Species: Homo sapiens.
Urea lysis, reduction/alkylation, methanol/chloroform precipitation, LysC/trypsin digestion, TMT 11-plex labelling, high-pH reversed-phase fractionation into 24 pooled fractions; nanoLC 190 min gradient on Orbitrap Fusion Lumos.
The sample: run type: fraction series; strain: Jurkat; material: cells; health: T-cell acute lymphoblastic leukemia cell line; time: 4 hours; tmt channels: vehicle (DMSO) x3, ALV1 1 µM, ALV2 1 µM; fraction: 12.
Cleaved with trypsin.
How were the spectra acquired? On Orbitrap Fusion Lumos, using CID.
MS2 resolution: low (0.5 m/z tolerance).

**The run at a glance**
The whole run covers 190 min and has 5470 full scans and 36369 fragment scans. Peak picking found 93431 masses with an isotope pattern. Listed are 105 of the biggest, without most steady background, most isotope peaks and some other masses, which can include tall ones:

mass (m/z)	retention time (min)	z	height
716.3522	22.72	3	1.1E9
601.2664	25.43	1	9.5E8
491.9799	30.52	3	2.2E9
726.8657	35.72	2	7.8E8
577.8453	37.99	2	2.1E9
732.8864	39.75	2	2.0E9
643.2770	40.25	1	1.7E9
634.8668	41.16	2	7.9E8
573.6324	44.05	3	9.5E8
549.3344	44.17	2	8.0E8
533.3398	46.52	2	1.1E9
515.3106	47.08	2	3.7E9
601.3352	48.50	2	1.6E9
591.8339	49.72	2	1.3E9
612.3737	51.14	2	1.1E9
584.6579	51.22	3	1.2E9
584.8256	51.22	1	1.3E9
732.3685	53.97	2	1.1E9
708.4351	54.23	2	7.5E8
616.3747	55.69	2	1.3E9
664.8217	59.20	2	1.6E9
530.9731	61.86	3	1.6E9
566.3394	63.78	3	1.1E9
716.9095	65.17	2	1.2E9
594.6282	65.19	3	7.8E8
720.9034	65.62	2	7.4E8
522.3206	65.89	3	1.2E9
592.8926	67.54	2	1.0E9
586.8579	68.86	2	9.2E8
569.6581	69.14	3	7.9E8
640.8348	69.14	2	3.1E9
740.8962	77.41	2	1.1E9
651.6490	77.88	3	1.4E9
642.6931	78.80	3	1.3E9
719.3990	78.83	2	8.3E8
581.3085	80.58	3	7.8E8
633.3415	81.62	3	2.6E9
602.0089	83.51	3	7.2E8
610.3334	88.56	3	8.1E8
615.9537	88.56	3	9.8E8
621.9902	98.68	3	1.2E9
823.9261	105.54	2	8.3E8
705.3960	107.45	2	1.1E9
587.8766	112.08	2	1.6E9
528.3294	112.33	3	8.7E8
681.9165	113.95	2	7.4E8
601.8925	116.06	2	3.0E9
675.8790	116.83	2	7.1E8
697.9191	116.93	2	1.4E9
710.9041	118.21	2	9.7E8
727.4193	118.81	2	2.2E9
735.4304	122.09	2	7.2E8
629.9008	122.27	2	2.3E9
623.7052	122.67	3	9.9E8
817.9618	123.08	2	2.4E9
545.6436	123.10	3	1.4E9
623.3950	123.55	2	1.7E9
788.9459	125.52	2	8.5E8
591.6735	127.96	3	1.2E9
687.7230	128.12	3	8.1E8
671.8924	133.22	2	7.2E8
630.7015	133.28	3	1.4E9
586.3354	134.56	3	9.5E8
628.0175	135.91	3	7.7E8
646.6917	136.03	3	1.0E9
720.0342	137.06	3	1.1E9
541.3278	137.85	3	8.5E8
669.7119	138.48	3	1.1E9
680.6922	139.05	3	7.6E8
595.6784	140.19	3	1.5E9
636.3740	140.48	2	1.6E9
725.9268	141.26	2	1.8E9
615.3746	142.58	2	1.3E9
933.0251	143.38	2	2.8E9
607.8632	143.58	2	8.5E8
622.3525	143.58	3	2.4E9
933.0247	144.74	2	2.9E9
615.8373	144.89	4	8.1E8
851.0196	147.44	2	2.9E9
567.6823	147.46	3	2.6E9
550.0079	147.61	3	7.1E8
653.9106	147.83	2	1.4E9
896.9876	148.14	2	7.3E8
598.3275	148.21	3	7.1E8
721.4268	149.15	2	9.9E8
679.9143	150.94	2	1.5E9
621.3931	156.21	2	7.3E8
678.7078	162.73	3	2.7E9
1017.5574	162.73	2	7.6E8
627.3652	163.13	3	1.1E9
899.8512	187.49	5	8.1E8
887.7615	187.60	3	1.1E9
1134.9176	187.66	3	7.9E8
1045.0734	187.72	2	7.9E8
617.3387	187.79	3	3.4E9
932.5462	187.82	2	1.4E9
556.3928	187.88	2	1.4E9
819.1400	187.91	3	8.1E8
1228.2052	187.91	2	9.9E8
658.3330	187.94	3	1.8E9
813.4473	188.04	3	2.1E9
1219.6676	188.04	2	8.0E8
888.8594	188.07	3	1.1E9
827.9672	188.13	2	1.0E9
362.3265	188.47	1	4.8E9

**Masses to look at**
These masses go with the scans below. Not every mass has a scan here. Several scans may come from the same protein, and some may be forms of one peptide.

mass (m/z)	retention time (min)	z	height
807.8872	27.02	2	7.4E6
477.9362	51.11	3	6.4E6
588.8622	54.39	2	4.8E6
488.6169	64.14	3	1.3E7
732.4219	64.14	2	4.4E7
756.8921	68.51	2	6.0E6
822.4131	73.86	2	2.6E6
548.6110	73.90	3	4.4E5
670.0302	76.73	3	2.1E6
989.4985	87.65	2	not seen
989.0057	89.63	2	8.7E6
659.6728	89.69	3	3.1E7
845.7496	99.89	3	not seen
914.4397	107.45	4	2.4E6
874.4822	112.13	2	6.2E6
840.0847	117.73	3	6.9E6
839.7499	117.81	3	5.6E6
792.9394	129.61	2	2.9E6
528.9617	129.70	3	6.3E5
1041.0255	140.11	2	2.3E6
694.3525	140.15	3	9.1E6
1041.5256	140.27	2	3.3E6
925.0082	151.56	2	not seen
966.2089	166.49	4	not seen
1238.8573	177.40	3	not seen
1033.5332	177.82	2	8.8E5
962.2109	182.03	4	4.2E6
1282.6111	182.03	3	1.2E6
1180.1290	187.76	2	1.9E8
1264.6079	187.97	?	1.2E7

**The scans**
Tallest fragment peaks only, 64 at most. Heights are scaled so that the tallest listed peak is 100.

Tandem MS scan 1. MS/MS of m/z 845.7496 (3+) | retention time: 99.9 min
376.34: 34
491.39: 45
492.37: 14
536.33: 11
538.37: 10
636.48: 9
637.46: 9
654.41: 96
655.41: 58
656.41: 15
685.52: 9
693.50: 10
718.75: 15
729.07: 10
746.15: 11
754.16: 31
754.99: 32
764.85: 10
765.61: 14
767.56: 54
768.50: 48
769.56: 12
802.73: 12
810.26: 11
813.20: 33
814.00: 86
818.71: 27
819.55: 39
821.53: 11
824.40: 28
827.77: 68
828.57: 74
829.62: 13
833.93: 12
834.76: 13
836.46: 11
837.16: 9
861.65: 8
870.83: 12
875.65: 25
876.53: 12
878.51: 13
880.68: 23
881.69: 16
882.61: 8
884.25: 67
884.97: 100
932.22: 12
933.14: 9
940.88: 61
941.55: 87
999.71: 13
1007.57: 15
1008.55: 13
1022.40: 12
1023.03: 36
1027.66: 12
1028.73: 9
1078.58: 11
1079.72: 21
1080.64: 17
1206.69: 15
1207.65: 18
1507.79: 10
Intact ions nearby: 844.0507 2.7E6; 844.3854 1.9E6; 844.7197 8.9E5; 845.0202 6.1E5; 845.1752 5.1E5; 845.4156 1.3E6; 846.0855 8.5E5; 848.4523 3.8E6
Annotation: 376.34 is y1, 491.39 is y2, 654.41 is y3, 767.56 is y4, 880.68 is y5, 1027.66 is y6, 729.07 is y10(2+), 764.85 is y11(2+), 693.50 is b4, 878.51 is b6, 1007.57 is b7, 1078.58 is b8, 1206.69 is b9, 718.75 is b11(2+), 1507.79 is b12, 754.16 is b12(2+), 827.77 is b13(2+), 940.88 is b15(2+), 1022.40 is b16(2+), 636.48 is y3-H2O, 875.65 is b14-H2O(2+), 932.22 is b15-H2O(2+), 884.25 is b14(2+) or y13-H2O(2+), 492.37 is y2 M+1, 881.69 is y5 M+1, 1028.73 is y6 M+1
Candidate: (+229.16)-GQYDGQEAQN(+0.98)DAM(+15.99)ILYDK(+229.16) as its M+1 isotope
ID confidence: low, 40%
Alternatives: (+229.16)-GQYDGQEAQNDAM(+15.99)ILYDK(+229.16) as its M+2 isotope [very low, 30%]; (+229.16)-GQYDGQEAQ(+0.98)NDAM(+15.99)ILYDK(+229.16) as its M+1 isotope [very low, 20%]
Source protein: A-kinase anchor protein 10, mitochondrial (AKAP10, O43572)

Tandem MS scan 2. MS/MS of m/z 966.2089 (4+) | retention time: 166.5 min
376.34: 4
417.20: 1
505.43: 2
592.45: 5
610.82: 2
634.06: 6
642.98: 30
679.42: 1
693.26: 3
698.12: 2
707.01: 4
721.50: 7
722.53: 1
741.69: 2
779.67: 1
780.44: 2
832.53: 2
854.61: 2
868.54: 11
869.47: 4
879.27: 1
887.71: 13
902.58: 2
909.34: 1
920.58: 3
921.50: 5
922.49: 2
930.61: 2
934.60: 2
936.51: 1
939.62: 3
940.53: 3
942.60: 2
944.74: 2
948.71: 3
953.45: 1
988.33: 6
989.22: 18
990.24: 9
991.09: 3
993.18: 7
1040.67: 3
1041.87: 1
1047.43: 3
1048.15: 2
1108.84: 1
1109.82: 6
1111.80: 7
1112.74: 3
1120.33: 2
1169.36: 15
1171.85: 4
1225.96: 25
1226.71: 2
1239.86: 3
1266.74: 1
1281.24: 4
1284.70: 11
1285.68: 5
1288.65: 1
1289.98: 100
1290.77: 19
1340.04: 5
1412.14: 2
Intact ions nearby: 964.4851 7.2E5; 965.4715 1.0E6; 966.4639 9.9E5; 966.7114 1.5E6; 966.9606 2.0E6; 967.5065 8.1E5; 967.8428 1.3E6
Annotation: 376.34 is y1, 505.43 is y2, 592.45 is y3, 721.50 is y4, 868.54 is y5, 939.62 is y6, 1040.67 is y7, 1284.70 is y9, 642.98 is y9(2+), 707.01 is y10(2+), 942.60 is y14(2+), 1111.80 is b16(2+), 1169.36 is b17(2+), 1225.96 is b18(2+), 1289.98 is b19(2+), 921.50 is y6-H2O, 722.53 is y4 M+1, 869.47 is y5 M+1, 922.49 is y6-H2O M+1, 1285.68 is y9 M+1
Candidate: (+229.16)-YITEPEM(+15.99)VFEEHEVNEDIQPM(+15.99)TAFESEK(+229.16)
ID confidence: very high, 99%
Source protein: G-rich sequence factor 1 (GRSF1, Q12849)

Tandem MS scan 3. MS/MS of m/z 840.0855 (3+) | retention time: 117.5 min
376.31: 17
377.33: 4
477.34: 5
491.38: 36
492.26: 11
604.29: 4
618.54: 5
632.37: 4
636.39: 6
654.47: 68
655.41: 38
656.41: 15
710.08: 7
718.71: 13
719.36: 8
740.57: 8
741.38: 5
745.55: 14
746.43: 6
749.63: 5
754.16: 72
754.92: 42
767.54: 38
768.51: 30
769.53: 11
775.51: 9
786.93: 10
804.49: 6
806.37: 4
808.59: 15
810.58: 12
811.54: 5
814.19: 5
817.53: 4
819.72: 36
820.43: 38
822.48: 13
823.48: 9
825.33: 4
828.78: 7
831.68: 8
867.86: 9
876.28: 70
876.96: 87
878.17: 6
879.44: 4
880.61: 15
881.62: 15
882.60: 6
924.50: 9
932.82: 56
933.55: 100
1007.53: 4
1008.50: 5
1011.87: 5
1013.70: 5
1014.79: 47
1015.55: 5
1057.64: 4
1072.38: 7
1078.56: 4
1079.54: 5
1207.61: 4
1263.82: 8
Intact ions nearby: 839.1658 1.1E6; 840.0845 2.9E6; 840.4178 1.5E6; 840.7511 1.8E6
Annotation: 376.31 is y1, 491.38 is y2, 654.47 is y3, 767.54 is y4, 880.61 is y5, 879.44 is b6, 1008.50 is b7, 1079.54 is b8, 1207.61 is b9, 604.29 is b9(2+), 718.71 is b11(2+), 754.16 is b12(2+), 819.72 is b13(2+), 932.82 is b15(2+), 1014.79 is b16(2+), 636.39 is y3-H2O, 745.55 is b12-H2O(2+), 876.28 is b14(2+) or y13-H2O(2+), 377.33 is y1 M+1, 492.26 is y2 M+1, 655.41 is y3 M+1
Candidate: (+229.16)-GQYDGQ(+0.98)EAQNDAMILYDK(+229.16)
ID confidence: very low, 35%
Alternatives: (+229.16)-GQ(+0.98)YDGQEAQNDAMILYDK(+229.16) [very low, 35%]; (+229.16)-GQYDGQEAQNDAMILYDK(+229.16) as its M+1 isotope [very low, 10%]; (+229.16)-GQYDGQEAQ(+0.98)NDAMILYDK(+229.16) [very low, 10%]
Source protein: A-kinase anchor protein 10, mitochondrial (AKAP10, O43572)

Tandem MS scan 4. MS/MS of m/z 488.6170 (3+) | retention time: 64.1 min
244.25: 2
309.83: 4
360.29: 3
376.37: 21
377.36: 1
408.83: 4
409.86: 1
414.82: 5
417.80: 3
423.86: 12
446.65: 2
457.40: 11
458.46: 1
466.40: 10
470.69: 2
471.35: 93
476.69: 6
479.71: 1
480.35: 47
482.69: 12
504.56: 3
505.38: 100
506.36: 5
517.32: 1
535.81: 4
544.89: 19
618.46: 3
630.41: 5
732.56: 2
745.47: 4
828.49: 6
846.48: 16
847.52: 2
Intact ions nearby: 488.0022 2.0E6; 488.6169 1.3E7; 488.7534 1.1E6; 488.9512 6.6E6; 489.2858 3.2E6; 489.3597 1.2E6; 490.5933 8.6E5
Annotation: 376.37 is y1, 505.38 is y2, 618.46 is y3, 309.83 is y3(2+), 360.29 is y4(2+), 417.80 is y5(2+), 517.32 is b3, 630.41 is b4, 745.47 is b5, 846.48 is b6, 423.86 is b6(2+), 480.35 is b7(2+), 544.89 is b8(2+), 408.83 is y5-H2O(2+), 828.49 is b6-H2O, 414.82 is b6-H2O(2+), 471.35 is b7-H2O(2+), 535.81 is b8-H2O(2+), 482.69 is prec-H2O(3+), 377.36 is y1 M+1, 506.36 is y2 M+1, 847.52 is b6 M+1
Candidate: (+229.16)-ADTIDTIEK(+229.16)
ID confidence: very high, 99%
Source protein: Ubiquitin carboxyl-terminal hydrolase 15 (USP15, Q9Y4E8)

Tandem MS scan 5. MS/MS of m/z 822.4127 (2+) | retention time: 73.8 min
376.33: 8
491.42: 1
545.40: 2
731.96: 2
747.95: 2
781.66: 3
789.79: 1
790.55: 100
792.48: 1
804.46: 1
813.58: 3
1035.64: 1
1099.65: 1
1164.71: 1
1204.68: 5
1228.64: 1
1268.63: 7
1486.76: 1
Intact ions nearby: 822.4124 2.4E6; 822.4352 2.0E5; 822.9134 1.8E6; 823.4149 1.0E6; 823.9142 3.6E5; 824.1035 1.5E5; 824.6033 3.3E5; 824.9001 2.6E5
Annotation: 376.33 is y1, 491.42 is y2, 1228.64 is y8, 545.40 is b2, 1268.63 is b8, 813.58 is prec-H2O(2+)
Candidate: (+229.16)-WEM(+15.99)C(+57.02)TSIDK(+229.16)
ID confidence: high, 90%
Source protein: Tissue alpha-L-fucosidase (FUCA1, P04066)

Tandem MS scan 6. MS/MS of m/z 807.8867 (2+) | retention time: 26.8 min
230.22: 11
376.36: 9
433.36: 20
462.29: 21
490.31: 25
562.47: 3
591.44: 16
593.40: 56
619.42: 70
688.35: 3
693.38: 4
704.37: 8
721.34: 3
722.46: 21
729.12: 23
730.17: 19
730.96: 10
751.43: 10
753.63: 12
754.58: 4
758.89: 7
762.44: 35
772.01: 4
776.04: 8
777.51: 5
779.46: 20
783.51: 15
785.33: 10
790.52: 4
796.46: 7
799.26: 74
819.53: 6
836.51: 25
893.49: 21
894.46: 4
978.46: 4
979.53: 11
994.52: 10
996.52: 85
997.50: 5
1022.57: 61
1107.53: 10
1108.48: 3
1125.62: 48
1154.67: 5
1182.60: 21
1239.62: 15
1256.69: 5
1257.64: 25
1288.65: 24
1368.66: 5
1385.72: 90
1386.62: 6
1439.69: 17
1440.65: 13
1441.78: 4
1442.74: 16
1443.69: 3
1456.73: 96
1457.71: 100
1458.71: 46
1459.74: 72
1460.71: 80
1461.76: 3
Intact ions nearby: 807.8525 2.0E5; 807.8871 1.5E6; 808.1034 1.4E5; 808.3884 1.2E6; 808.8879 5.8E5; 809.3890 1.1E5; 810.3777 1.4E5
Annotation: no ion series assigned
Candidate: no reliable match

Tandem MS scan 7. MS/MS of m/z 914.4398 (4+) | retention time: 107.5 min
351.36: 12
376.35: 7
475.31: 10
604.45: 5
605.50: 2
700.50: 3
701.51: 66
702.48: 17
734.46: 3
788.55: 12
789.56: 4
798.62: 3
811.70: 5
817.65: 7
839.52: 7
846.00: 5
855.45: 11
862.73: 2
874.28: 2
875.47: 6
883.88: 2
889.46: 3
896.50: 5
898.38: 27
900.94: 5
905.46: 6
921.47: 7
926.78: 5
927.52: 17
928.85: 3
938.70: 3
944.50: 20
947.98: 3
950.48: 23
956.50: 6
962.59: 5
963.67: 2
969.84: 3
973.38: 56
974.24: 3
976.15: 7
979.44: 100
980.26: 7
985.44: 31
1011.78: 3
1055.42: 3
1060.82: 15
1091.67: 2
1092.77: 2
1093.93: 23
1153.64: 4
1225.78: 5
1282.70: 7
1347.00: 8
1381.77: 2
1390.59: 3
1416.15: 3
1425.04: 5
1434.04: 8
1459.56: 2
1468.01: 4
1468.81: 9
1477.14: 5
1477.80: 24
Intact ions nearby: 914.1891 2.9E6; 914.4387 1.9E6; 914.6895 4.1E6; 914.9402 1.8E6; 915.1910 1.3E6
Annotation: 701.51 is y5, 351.36 is y5(2+), 788.55 is y6, 889.46 is y7, 985.44 is y24(3+), 950.48 is b6, 1434.04 is b22(2+), 789.56 is y6 M+1
Candidate: (+229.16)-LEDDFTC(+57.02)RPESVLQRDDPVLETSHQNFR and a sodium ion in place of a proton (+21.982 Da), position not fixed by the fragments
ID confidence: low, 40%
Source protein: Zinc finger protein 202 (ZNF202, O95125), if the peptide is right

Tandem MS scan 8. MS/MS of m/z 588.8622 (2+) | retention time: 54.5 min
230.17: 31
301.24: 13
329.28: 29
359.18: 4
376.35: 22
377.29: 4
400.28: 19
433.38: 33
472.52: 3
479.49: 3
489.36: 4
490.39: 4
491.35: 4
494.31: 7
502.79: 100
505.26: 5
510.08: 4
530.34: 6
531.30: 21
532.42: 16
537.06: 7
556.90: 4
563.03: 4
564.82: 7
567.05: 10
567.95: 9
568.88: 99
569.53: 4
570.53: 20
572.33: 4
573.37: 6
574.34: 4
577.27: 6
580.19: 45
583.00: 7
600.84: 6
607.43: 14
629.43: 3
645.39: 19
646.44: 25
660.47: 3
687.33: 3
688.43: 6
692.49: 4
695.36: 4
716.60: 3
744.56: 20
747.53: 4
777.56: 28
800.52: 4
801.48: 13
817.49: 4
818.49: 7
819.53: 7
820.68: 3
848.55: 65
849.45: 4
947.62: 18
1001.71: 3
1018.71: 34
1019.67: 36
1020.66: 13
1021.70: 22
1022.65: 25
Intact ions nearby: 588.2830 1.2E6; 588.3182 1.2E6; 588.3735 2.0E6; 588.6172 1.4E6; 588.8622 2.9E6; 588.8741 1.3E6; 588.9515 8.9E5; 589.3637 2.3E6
Annotation: 376.35 is y1, 433.38 is y2, 532.42 is y3, 646.44 is y4, 777.56 is y5, 848.55 is y6, 329.28 is b1, 400.28 is b2, 531.30 is b3, 645.39 is b4, 744.56 is b5, 801.48 is b6, 629.43 is y4-NH3, 301.24 is a1, 580.19 is prec-H2O(2+), 377.29 is y1 M+1, 849.45 is y6 M+1
Candidate: (+229.16)-VAMNVGK(+229.16)
ID confidence: very high, 99%
Source protein: General transcription factor 3C polypeptide 1 (GTF3C1, Q12789)

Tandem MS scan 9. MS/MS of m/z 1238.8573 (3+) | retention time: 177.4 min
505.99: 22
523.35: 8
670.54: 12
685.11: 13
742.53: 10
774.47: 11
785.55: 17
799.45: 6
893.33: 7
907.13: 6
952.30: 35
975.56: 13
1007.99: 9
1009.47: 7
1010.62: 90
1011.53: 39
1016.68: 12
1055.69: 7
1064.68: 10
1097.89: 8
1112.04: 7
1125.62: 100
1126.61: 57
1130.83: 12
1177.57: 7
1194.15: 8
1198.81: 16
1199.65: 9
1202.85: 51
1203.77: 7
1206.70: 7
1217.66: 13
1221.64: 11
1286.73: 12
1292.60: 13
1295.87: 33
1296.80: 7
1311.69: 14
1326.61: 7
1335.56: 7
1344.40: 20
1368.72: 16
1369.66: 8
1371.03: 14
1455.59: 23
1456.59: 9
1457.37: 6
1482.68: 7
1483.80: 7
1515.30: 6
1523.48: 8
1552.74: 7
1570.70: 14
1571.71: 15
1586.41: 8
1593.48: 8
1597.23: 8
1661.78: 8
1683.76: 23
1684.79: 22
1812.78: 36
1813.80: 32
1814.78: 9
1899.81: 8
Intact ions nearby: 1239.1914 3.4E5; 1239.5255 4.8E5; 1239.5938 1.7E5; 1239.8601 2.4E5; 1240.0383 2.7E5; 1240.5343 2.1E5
Annotation: 523.35 is y2, 670.54 is y3, 799.45 is y4, 1010.62 is y6, 505.99 is y6(2+), 1125.62 is y7, 1311.69 is y8, 1368.72 is y9, 685.11 is y9(2+), 1482.68 is y10, 785.55 is y11(2+), 952.30 is y14(2+), 1016.68 is y15(2+), 1130.83 is y17(2+), 1371.03 is y21(2+), 774.47 is b5, 975.56 is b7, 1177.57 is b9, 1292.60 is b10, 1455.59 is b11, 1570.70 is b12, 1683.76 is b13, 1812.78 is b14, 907.13 is b14(2+), 1899.81 is b15, 1202.85 is b20(2+), 1295.87 is b21(2+), 1523.48 is b25(2+), 1286.73 is b21-H2O(2+), 1064.68 is b17-H2O(2+) or y16-NH3(2+), 1011.53 is y6 M+1, 1126.61 is y7 M+1, 1369.66 is y9 M+1, 1456.59 is b11 M+1, 1483.80 is y10 M+1, 1571.71 is b12 M+1, 1684.79 is b13 M+1, 1813.80 is b14 M+1
Candidate: (+229.16)-WEGGDSNSDDYDLESDMSNGWDPNEM(+15.99)FK(+229.16)
ID confidence: very high, 99%
Source protein: Ataxin-2-like protein (ATXN2L, Q8WWM7)

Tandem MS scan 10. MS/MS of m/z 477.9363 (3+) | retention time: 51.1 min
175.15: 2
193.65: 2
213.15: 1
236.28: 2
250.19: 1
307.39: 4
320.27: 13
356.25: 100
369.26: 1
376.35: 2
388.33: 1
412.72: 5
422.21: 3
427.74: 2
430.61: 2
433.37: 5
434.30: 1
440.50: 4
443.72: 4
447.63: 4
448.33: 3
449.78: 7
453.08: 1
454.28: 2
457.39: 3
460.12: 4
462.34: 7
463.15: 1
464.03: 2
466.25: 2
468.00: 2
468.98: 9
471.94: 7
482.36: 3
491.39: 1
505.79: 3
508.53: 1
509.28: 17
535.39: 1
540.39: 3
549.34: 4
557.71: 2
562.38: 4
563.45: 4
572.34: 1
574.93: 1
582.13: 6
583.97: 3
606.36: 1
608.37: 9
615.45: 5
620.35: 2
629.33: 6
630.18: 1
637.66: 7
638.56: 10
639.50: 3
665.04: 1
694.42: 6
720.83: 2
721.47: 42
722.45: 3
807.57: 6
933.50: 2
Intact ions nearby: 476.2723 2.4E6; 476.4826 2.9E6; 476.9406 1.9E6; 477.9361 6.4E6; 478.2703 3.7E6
Annotation: 422.21 is y3, 509.28 is y4, 608.37 is y5, 721.47 is y6, 356.25 is b4(2+), 462.34 is b6(2+), 505.79 is b7(2+), 549.34 is b8(2+), 629.33 is b9(2+), 482.36 is b2-NH3, 722.45 is y6 M+1
Candidate: (+229.16)-RLPDLVSSC(+57.02)R
ID confidence: very high, 99%
Source protein: Proline-rich protein 12 (PRR12, Q9ULL5)

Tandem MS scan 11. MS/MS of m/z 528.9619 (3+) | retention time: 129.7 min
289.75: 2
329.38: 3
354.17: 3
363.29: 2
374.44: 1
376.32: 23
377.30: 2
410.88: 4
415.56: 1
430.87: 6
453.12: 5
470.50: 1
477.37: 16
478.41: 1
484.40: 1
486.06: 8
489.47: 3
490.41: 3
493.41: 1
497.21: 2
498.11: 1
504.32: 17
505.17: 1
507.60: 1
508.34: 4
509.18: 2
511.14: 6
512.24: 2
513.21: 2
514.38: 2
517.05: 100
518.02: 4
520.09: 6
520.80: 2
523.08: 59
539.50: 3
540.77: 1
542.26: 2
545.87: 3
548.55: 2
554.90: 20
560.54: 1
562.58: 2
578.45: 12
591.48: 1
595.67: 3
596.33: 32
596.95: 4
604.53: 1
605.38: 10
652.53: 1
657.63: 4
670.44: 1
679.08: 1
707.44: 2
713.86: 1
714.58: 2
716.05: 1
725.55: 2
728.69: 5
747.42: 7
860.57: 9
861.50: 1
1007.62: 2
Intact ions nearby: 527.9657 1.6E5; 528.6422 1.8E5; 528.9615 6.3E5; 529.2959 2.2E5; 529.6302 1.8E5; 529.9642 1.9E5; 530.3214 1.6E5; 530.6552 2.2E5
Annotation: 376.32 is y1, 477.37 is y2, 578.45 is y3, 289.75 is y3(2+), 725.55 is y4, 363.29 is y4(2+), 747.42 is b4, 860.57 is b5, 430.87 is b5(2+), 504.32 is b6(2+), 554.90 is b7(2+), 605.38 is b8(2+), 410.88 is y5-H2O(2+), 545.87 is b7-H2O(2+), 596.33 is b8-H2O(2+), 523.08 is prec-H2O(3+), 377.30 is y1 M+1, 478.41 is y2 M+1, 861.50 is b5 M+1
Candidate: (+229.16)-DC(+57.02)IELFTTK(+229.16)
ID confidence: very high, 99%
Source protein: Ubiquitin carboxyl-terminal hydrolase 15 (USP15, Q9Y4E8)

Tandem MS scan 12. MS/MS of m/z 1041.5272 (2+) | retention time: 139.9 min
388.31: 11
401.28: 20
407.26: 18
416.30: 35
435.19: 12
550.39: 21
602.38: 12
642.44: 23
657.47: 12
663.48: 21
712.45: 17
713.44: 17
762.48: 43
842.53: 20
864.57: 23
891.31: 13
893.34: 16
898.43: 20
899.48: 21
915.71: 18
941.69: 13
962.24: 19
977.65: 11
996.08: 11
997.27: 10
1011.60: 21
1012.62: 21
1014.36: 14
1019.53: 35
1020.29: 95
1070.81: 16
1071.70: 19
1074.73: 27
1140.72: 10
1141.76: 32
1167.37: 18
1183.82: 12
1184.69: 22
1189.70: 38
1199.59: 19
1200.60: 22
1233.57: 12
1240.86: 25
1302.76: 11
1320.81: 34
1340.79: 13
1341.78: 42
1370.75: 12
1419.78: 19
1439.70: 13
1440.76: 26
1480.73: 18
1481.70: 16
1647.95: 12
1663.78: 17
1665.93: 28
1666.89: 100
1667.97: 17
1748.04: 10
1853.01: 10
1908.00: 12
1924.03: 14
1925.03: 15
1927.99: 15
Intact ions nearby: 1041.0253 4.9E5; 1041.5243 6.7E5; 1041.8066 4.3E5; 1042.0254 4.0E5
Annotation: 712.45 is y5, 898.43 is y7, 1011.60 is y8, 1140.72 is y9, 1340.79 is y11, 1439.70 is y12, 1665.93 is y14, 416.30 is b2, 642.44 is b4, 842.53 is b6, 941.69 is b7, 1183.82 is b9, 1240.86 is b10, 388.31 is a2, 1341.78 is a11
Candidate: (+229.16)-GEPEVTVEIGETYLC(+57.02)R as its M+1 isotope
ID confidence: very high, 99%
Source protein: Histone acetyltransferase KAT8 (KAT8, Q9H7Z6)

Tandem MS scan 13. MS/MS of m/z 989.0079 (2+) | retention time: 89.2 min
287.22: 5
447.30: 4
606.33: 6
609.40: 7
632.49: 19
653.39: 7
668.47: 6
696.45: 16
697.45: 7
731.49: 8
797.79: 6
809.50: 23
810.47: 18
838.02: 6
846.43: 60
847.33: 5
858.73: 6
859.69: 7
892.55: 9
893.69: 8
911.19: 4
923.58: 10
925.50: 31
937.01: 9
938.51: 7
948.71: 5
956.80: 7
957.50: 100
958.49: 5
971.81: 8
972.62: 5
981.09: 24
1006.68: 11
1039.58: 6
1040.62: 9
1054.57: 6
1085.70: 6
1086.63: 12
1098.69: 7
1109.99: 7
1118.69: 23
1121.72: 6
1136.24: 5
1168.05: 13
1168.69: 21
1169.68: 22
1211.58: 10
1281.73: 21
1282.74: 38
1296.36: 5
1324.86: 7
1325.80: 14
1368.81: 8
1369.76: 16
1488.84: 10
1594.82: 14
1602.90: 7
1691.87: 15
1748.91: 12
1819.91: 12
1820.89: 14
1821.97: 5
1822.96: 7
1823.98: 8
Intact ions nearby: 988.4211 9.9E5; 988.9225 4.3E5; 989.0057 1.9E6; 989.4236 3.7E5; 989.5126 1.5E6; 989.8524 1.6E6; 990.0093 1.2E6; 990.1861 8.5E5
Annotation: 653.39 is y5, 809.50 is y7, 938.51 is y8, 1085.70 is y9, 1281.73 is y11, 1368.81 is y12, 797.79 is y14(2+), 287.22 is b1, 609.40 is b4, 696.45 is b5, 892.55 is b7, 1039.58 is b8, 1168.69 is b9, 1324.86 is b11, 632.49 is y11-H2O(2+), 668.47 is a5, 697.45 is b5 M+1
Candidate: (+229.16)-GPPQSPVFEGVYNNSR
ID confidence: very high, 99%
Source protein: Ataxin-2-like protein (ATXN2L, Q8WWM7)

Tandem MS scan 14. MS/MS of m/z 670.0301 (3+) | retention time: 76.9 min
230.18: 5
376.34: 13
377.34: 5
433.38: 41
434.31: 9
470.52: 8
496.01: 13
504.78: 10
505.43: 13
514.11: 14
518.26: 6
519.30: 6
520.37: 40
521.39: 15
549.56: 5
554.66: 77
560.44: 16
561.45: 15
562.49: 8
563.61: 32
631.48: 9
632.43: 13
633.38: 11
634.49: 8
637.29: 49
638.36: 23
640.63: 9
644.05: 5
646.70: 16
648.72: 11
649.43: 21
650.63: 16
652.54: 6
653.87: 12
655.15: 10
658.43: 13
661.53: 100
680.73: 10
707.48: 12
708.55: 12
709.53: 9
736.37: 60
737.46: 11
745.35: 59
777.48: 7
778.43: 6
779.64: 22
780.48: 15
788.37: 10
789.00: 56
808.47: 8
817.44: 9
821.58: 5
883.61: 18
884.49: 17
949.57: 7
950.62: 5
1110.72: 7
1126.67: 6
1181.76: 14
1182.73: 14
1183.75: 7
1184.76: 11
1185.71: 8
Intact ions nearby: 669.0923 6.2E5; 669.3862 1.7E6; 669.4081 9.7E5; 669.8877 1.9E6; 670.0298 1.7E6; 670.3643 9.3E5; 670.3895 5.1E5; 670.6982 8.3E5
Annotation: 376.34 is y1, 433.38 is y2, 520.37 is y3, 649.43 is y4, 736.37 is y5, 883.61 is y6, 470.52 is b7(2+), 514.11 is b8(2+), 563.61 is b9(2+), 637.29 is b10(2+), 680.73 is b11(2+), 745.35 is b12(2+), 788.37 is b13(2+), 631.48 is y4-H2O, 632.43 is y4-NH3, 504.78 is b8-H2O(2+), 779.64 is b13-H2O(2+), 434.31 is y2 M+1, 521.39 is y3 M+1, 737.46 is y5 M+1
Candidate: (+229.16)-LHVSGESSVFSESGK(+229.16)
ID confidence: very high, 99%
Source protein: Zinc finger protein 587B (ZNF587B, E7ETH6) (or a close relative)

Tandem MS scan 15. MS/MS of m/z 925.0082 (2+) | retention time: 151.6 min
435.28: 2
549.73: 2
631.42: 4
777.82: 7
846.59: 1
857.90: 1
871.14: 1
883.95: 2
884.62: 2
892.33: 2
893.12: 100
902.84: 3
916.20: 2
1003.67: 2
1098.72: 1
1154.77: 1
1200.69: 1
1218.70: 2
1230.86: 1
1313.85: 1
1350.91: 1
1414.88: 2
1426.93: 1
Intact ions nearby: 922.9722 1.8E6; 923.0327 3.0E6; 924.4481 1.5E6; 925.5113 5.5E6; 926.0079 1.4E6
Annotation: 435.28 is y3, 631.42 is y5, 846.59 is b5, 1218.70 is b9, 1414.88 is b11, 884.62 is y8-H2O, 1098.72 is y10-H2O
Candidate: (+229.16)-ELM(+15.99)NLTGTIPVPYR
ID confidence: high, 90%
Source protein: Tumor susceptibility gene 101 protein (TSG101, Q99816)

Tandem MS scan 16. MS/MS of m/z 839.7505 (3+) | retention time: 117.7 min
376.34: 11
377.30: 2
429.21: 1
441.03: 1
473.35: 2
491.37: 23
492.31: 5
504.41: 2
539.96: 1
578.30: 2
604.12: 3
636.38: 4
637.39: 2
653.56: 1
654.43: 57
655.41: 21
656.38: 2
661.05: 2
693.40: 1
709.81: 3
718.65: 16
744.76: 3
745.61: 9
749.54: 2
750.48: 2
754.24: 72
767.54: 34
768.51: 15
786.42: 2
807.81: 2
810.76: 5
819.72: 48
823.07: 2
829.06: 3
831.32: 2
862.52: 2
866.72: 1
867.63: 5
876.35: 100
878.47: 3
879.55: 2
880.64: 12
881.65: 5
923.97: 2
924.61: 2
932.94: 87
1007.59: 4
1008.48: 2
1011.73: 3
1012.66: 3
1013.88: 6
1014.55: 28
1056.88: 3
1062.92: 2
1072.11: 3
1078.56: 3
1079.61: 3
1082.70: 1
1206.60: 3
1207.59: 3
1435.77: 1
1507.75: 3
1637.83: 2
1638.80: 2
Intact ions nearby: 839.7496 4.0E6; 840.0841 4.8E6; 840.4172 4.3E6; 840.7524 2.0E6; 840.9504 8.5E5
Annotation: 376.34 is y1, 491.37 is y2, 654.43 is y3, 767.54 is y4, 880.64 is y5, 1011.73 is y6, 1082.70 is y7, 693.40 is b4, 878.47 is b6, 1007.59 is b7, 1078.56 is b8, 1206.60 is b9, 604.12 is b9(2+), 1435.77 is b11, 718.65 is b11(2+), 754.24 is b12(2+), 1637.83 is b13, 819.72 is b13(2+), 876.35 is b14(2+), 932.94 is b15(2+), 636.38 is y3-H2O, 749.54 is y4-H2O, 377.30 is y1 M+1, 492.31 is y2 M+1, 637.39 is y3-H2O M+1, 655.41 is y3 M+1, 768.51 is y4 M+1, 881.65 is y5 M+1, 1008.48 is b7 M+1, 1012.66 is y6 M+1, 1079.61 is b8 M+1, 1638.80 is b13 M+1
Candidate: (+229.16)-GQYDGQEAQNDAMILYDK(+229.16)
ID confidence: very high, 99%
Source protein: A-kinase anchor protein 10, mitochondrial (AKAP10, O43572)

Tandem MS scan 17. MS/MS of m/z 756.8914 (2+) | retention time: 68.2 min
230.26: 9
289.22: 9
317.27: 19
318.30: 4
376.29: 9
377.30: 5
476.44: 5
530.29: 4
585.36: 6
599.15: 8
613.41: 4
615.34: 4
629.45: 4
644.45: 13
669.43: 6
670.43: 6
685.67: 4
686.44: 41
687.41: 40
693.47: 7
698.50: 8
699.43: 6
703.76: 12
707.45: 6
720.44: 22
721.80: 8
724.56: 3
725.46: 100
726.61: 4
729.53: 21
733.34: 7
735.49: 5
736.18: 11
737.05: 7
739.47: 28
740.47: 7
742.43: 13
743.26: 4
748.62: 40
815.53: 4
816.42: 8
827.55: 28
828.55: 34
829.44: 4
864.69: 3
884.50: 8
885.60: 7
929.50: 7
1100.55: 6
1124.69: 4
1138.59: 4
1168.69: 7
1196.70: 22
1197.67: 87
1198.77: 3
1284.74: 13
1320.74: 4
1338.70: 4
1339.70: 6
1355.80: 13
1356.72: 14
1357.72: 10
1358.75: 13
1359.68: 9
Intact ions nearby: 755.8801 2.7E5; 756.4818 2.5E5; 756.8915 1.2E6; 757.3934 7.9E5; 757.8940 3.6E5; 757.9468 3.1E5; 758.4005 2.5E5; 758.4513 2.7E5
Annotation: 289.22 is y3, 629.45 is y6, 686.44 is y7, 815.53 is y8, 1196.70 is y12, 599.15 is y12(2+), 317.27 is b1, 585.36 is b4, 698.50 is b5, 827.55 is b6, 884.50 is b7, 1338.70 is b12, 669.43 is y7-NH3, 1320.74 is b12-H2O, 670.43 is a5
Candidate: (+229.16)-SPGNLEGPWGGGR
ID confidence: very high, 99%
Source protein: Putative GTP-binding protein 6 (GTPBP6, O43824)

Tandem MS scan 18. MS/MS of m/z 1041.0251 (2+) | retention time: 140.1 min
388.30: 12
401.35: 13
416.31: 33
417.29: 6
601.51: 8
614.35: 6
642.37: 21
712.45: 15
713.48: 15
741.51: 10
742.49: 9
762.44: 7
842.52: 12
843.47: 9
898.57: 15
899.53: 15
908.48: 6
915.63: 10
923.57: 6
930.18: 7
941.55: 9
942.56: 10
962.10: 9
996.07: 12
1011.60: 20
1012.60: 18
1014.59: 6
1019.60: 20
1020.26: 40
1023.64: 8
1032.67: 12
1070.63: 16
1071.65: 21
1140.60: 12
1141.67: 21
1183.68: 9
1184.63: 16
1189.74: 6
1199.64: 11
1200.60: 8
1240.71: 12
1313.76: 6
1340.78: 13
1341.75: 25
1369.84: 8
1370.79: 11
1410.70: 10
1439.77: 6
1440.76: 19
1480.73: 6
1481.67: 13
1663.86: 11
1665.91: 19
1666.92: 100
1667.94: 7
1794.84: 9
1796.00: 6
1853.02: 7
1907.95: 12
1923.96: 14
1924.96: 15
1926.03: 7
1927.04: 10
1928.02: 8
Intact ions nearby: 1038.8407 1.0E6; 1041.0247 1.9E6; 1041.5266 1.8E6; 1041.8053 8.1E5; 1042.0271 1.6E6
Annotation: 712.45 is y5, 898.57 is y7, 1011.60 is y8, 1140.60 is y9, 1340.78 is y11, 1439.77 is y12, 1665.91 is y14, 1794.84 is y15, 416.31 is b2, 642.37 is b4, 741.51 is b5, 842.52 is b6, 941.55 is b7, 1070.63 is b8, 1183.68 is b9, 1240.71 is b10, 1369.84 is b11, 923.57 is b7-H2O, 388.30 is a2, 614.35 is a4, 713.48 is a5, 1341.75 is a11, 417.29 is b2 M+1, 1796.00 is y15 M+1
Candidate: (+229.16)-GEPEVTVEIGETYLC(+57.02)R
ID confidence: very high, 99%
Source protein: Histone acetyltransferase KAT8 (KAT8, Q9H7Z6)

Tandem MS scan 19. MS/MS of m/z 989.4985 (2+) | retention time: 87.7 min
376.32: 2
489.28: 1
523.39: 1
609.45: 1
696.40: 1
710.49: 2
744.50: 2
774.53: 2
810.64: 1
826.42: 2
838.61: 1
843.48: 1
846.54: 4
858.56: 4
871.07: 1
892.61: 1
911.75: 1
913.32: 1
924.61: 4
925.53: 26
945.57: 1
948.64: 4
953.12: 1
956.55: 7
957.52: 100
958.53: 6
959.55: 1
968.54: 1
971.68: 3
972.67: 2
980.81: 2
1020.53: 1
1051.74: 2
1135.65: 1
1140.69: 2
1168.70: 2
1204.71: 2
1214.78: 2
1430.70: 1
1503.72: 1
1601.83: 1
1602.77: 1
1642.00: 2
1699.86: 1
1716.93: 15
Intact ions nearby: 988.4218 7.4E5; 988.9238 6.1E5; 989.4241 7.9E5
Annotation: 846.54 is y15(2+), 1716.93 is b14, 1140.69 is a9, 980.81 is prec-H2O(2+)
Candidate: (+229.16)-GPPQSPVFEGVYNN(+0.98)SR
ID confidence: low, 55%
Alternatives: (+229.16)-GPPQSPVFEGVYN(+0.98)NSR [very low, 20%]
Source protein: Ataxin-2-like protein (ATXN2L, Q8WWM7), if the peptide is right

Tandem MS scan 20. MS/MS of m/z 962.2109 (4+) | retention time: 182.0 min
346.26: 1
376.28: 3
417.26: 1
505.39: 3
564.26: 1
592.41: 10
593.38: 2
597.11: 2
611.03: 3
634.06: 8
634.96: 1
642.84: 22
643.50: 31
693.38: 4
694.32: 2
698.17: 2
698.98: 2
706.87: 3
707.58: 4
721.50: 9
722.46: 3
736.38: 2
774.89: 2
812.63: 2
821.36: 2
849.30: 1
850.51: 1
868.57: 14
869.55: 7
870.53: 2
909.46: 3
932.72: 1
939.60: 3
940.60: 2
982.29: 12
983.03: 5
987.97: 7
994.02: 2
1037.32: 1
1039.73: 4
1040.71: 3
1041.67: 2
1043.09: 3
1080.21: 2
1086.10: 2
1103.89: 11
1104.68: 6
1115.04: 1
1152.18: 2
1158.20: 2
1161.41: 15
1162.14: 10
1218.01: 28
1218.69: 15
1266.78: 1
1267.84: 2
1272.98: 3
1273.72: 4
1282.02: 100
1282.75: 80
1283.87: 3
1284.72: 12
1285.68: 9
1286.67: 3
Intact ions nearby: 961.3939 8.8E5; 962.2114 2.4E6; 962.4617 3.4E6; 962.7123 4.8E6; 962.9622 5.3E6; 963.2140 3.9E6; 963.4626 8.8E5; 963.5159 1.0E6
Compared with scan 2, the neutral mass is about 15.99 Da lighter. The peaks in common include that scan's y1, y2, y3, y4, y5, y6, y9 and y9(2+). Shifted by that mass, divided by the ion's charge: scan 2's b16(2+) to 1103.89, b17(2+) to 1161.41, b18(2+) to 1218.01, b19(2+) to 1282.02.
Annotation: 376.28 is y1, 505.39 is y2, 592.41 is y3, 721.50 is y4, 868.57 is y5, 939.60 is y6, 1284.72 is y9, 642.84 is y9(2+), 736.38 is b4, 982.29 is b14(2+), 1103.89 is b16(2+), 1161.41 is b17(2+), 1218.01 is b18(2+), 1282.02 is b19(2+), 983.03 is y15-H2O(2+), 593.38 is y3 M+1, 722.46 is y4 M+1, 869.55 is y5 M+1, 940.60 is y6 M+1, 1285.68 is y9 M+1
Candidate: (+229.16)-YITEPEMVFEEHEVNEDIQPM(+15.99)TAFESEK(+229.16)
ID confidence: very high, 99%
Source protein: G-rich sequence factor 1 (GRSF1, Q12849)

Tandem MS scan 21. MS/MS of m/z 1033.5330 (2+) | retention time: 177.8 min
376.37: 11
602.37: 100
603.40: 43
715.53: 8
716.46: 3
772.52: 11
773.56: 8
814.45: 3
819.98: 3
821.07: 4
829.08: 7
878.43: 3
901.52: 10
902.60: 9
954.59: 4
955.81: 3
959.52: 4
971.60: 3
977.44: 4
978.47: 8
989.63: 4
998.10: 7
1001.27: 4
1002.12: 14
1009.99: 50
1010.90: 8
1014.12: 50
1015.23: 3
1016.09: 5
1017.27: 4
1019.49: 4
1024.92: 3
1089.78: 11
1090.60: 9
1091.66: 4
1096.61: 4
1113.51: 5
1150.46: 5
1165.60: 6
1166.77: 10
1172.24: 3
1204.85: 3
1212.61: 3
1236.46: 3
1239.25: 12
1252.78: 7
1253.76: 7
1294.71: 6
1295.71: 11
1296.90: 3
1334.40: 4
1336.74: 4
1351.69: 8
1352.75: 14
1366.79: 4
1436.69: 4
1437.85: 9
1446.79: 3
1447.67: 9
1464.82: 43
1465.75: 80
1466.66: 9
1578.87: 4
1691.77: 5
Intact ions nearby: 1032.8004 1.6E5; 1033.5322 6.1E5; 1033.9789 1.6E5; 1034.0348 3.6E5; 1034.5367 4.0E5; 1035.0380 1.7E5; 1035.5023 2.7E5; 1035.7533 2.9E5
Annotation: 376.37 is y1, 602.37 is y3, 715.53 is y4, 772.52 is y5, 901.52 is y6, 1089.78 is y8, 1252.78 is y9, 814.45 is b7, 977.44 is b8, 1165.60 is b10, 1294.71 is b11, 1351.69 is b12, 1464.82 is b13, 959.52 is b8-H2O, 1446.79 is b13-H2O, 603.40 is y3 M+1, 716.46 is y4 M+1, 1090.60 is y8 M+1
Candidate: TDIELEIYGMEGIPEK(+229.16)
ID confidence: high, 85%
Source protein: BUB3-interacting and GLEBS motif-containing protein ZNF207 (ZNF207, O43670)

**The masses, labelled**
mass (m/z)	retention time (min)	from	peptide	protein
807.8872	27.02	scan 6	no label	-
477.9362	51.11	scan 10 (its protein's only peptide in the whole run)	(+229.16)-RLPDLVSSC(+57.02)R	PRR12 (rests on one peptide)
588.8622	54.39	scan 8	(+229.16)-VAMNVGK(+229.16)	GTF3C1
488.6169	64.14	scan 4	(+229.16)-ADTIDTIEK(+229.16)	USP15
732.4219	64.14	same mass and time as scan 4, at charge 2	(+229.16)-ADTIDTIEK(+229.16)	USP15
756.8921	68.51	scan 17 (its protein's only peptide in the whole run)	(+229.16)-SPGNLEGPWGGGR	GTPBP6 (rests on one peptide)
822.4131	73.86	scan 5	(+229.16)-WEM(+15.99)C(+57.02)TSIDK(+229.16)	FUCA1
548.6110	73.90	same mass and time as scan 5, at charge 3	(+229.16)-WEM(+15.99)C(+57.02)TSIDK(+229.16)	FUCA1
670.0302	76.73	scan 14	(+229.16)-LHVSGESSVFSESGK(+229.16)	ZNF587B (or a close relative)
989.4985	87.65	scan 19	(+229.16)-GPPQSPVFEGVYNN(+0.98)SR (uncertain)	ATXN2L, if the peptide is right
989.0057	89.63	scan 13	(+229.16)-GPPQSPVFEGVYNNSR	ATXN2L
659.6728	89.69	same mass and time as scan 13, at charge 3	(+229.16)-GPPQSPVFEGVYNNSR	ATXN2L
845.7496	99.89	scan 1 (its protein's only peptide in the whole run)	(+229.16)-GQYDGQEAQN(+0.98)DAM(+15.99)ILYDK(+229.16) as its M+1 isotope (uncertain)	AKAP10 (rests on one peptide)
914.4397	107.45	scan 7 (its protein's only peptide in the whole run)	(+229.16)-LEDDFTC(+57.02)RPESVLQRDDPVLETSHQNFR, carrying a sodium ion in place of a proton (+21.982 Da) at an undetermined site (only a guess)	ZNF202, if the peptide is right (rests on one peptide)
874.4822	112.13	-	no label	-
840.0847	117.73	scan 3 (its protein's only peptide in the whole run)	(+229.16)-GQYDGQ(+0.98)EAQNDAMILYDK(+229.16) (uncertain)	AKAP10 (rests on one peptide)
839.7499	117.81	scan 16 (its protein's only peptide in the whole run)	(+229.16)-GQYDGQEAQNDAMILYDK(+229.16)	AKAP10 (rests on one peptide)
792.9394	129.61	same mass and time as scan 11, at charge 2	(+229.16)-DC(+57.02)IELFTTK(+229.16)	USP15
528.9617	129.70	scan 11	(+229.16)-DC(+57.02)IELFTTK(+229.16)	USP15
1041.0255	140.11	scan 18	(+229.16)-GEPEVTVEIGETYLC(+57.02)R	KAT8
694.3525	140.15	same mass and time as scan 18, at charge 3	(+229.16)-GEPEVTVEIGETYLC(+57.02)R	KAT8
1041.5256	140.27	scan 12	(+229.16)-GEPEVTVEIGETYLC(+57.02)R as its M+1 isotope	KAT8
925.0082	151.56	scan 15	(+229.16)-ELM(+15.99)NLTGTIPVPYR	TSG101
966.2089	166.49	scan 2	(+229.16)-YITEPEM(+15.99)VFEEHEVNEDIQPM(+15.99)TAFESEK(+229.16)	GRSF1
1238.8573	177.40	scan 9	(+229.16)-WEGGDSNSDDYDLESDMSNGWDPNEM(+15.99)FK(+229.16)	ATXN2L
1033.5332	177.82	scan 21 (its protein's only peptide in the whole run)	TDIELEIYGMEGIPEK(+229.16)	ZNF207 (rests on one peptide)
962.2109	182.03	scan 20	(+229.16)-YITEPEMVFEEHEVNEDIQPM(+15.99)TAFESEK(+229.16)	GRSF1
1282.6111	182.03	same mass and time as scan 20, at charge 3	(+229.16)-YITEPEMVFEEHEVNEDIQPM(+15.99)TAFESEK(+229.16)	GRSF1
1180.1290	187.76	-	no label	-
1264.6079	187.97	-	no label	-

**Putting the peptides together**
- Scans 4 and 11: 2 peptides of Ubiquitin carboxyl-terminal hydrolase 15 (USP15, Q9Y4E8). These scans cover residues 155-163 and 790-798 of its 981 residues.
- Scans 9 and 13: 2 peptides of Ataxin-2-like protein (ATXN2L, Q8WWM7). These scans cover residues 107-122 and 231-258 of its 1075 residues. Scan 19 may belong here too.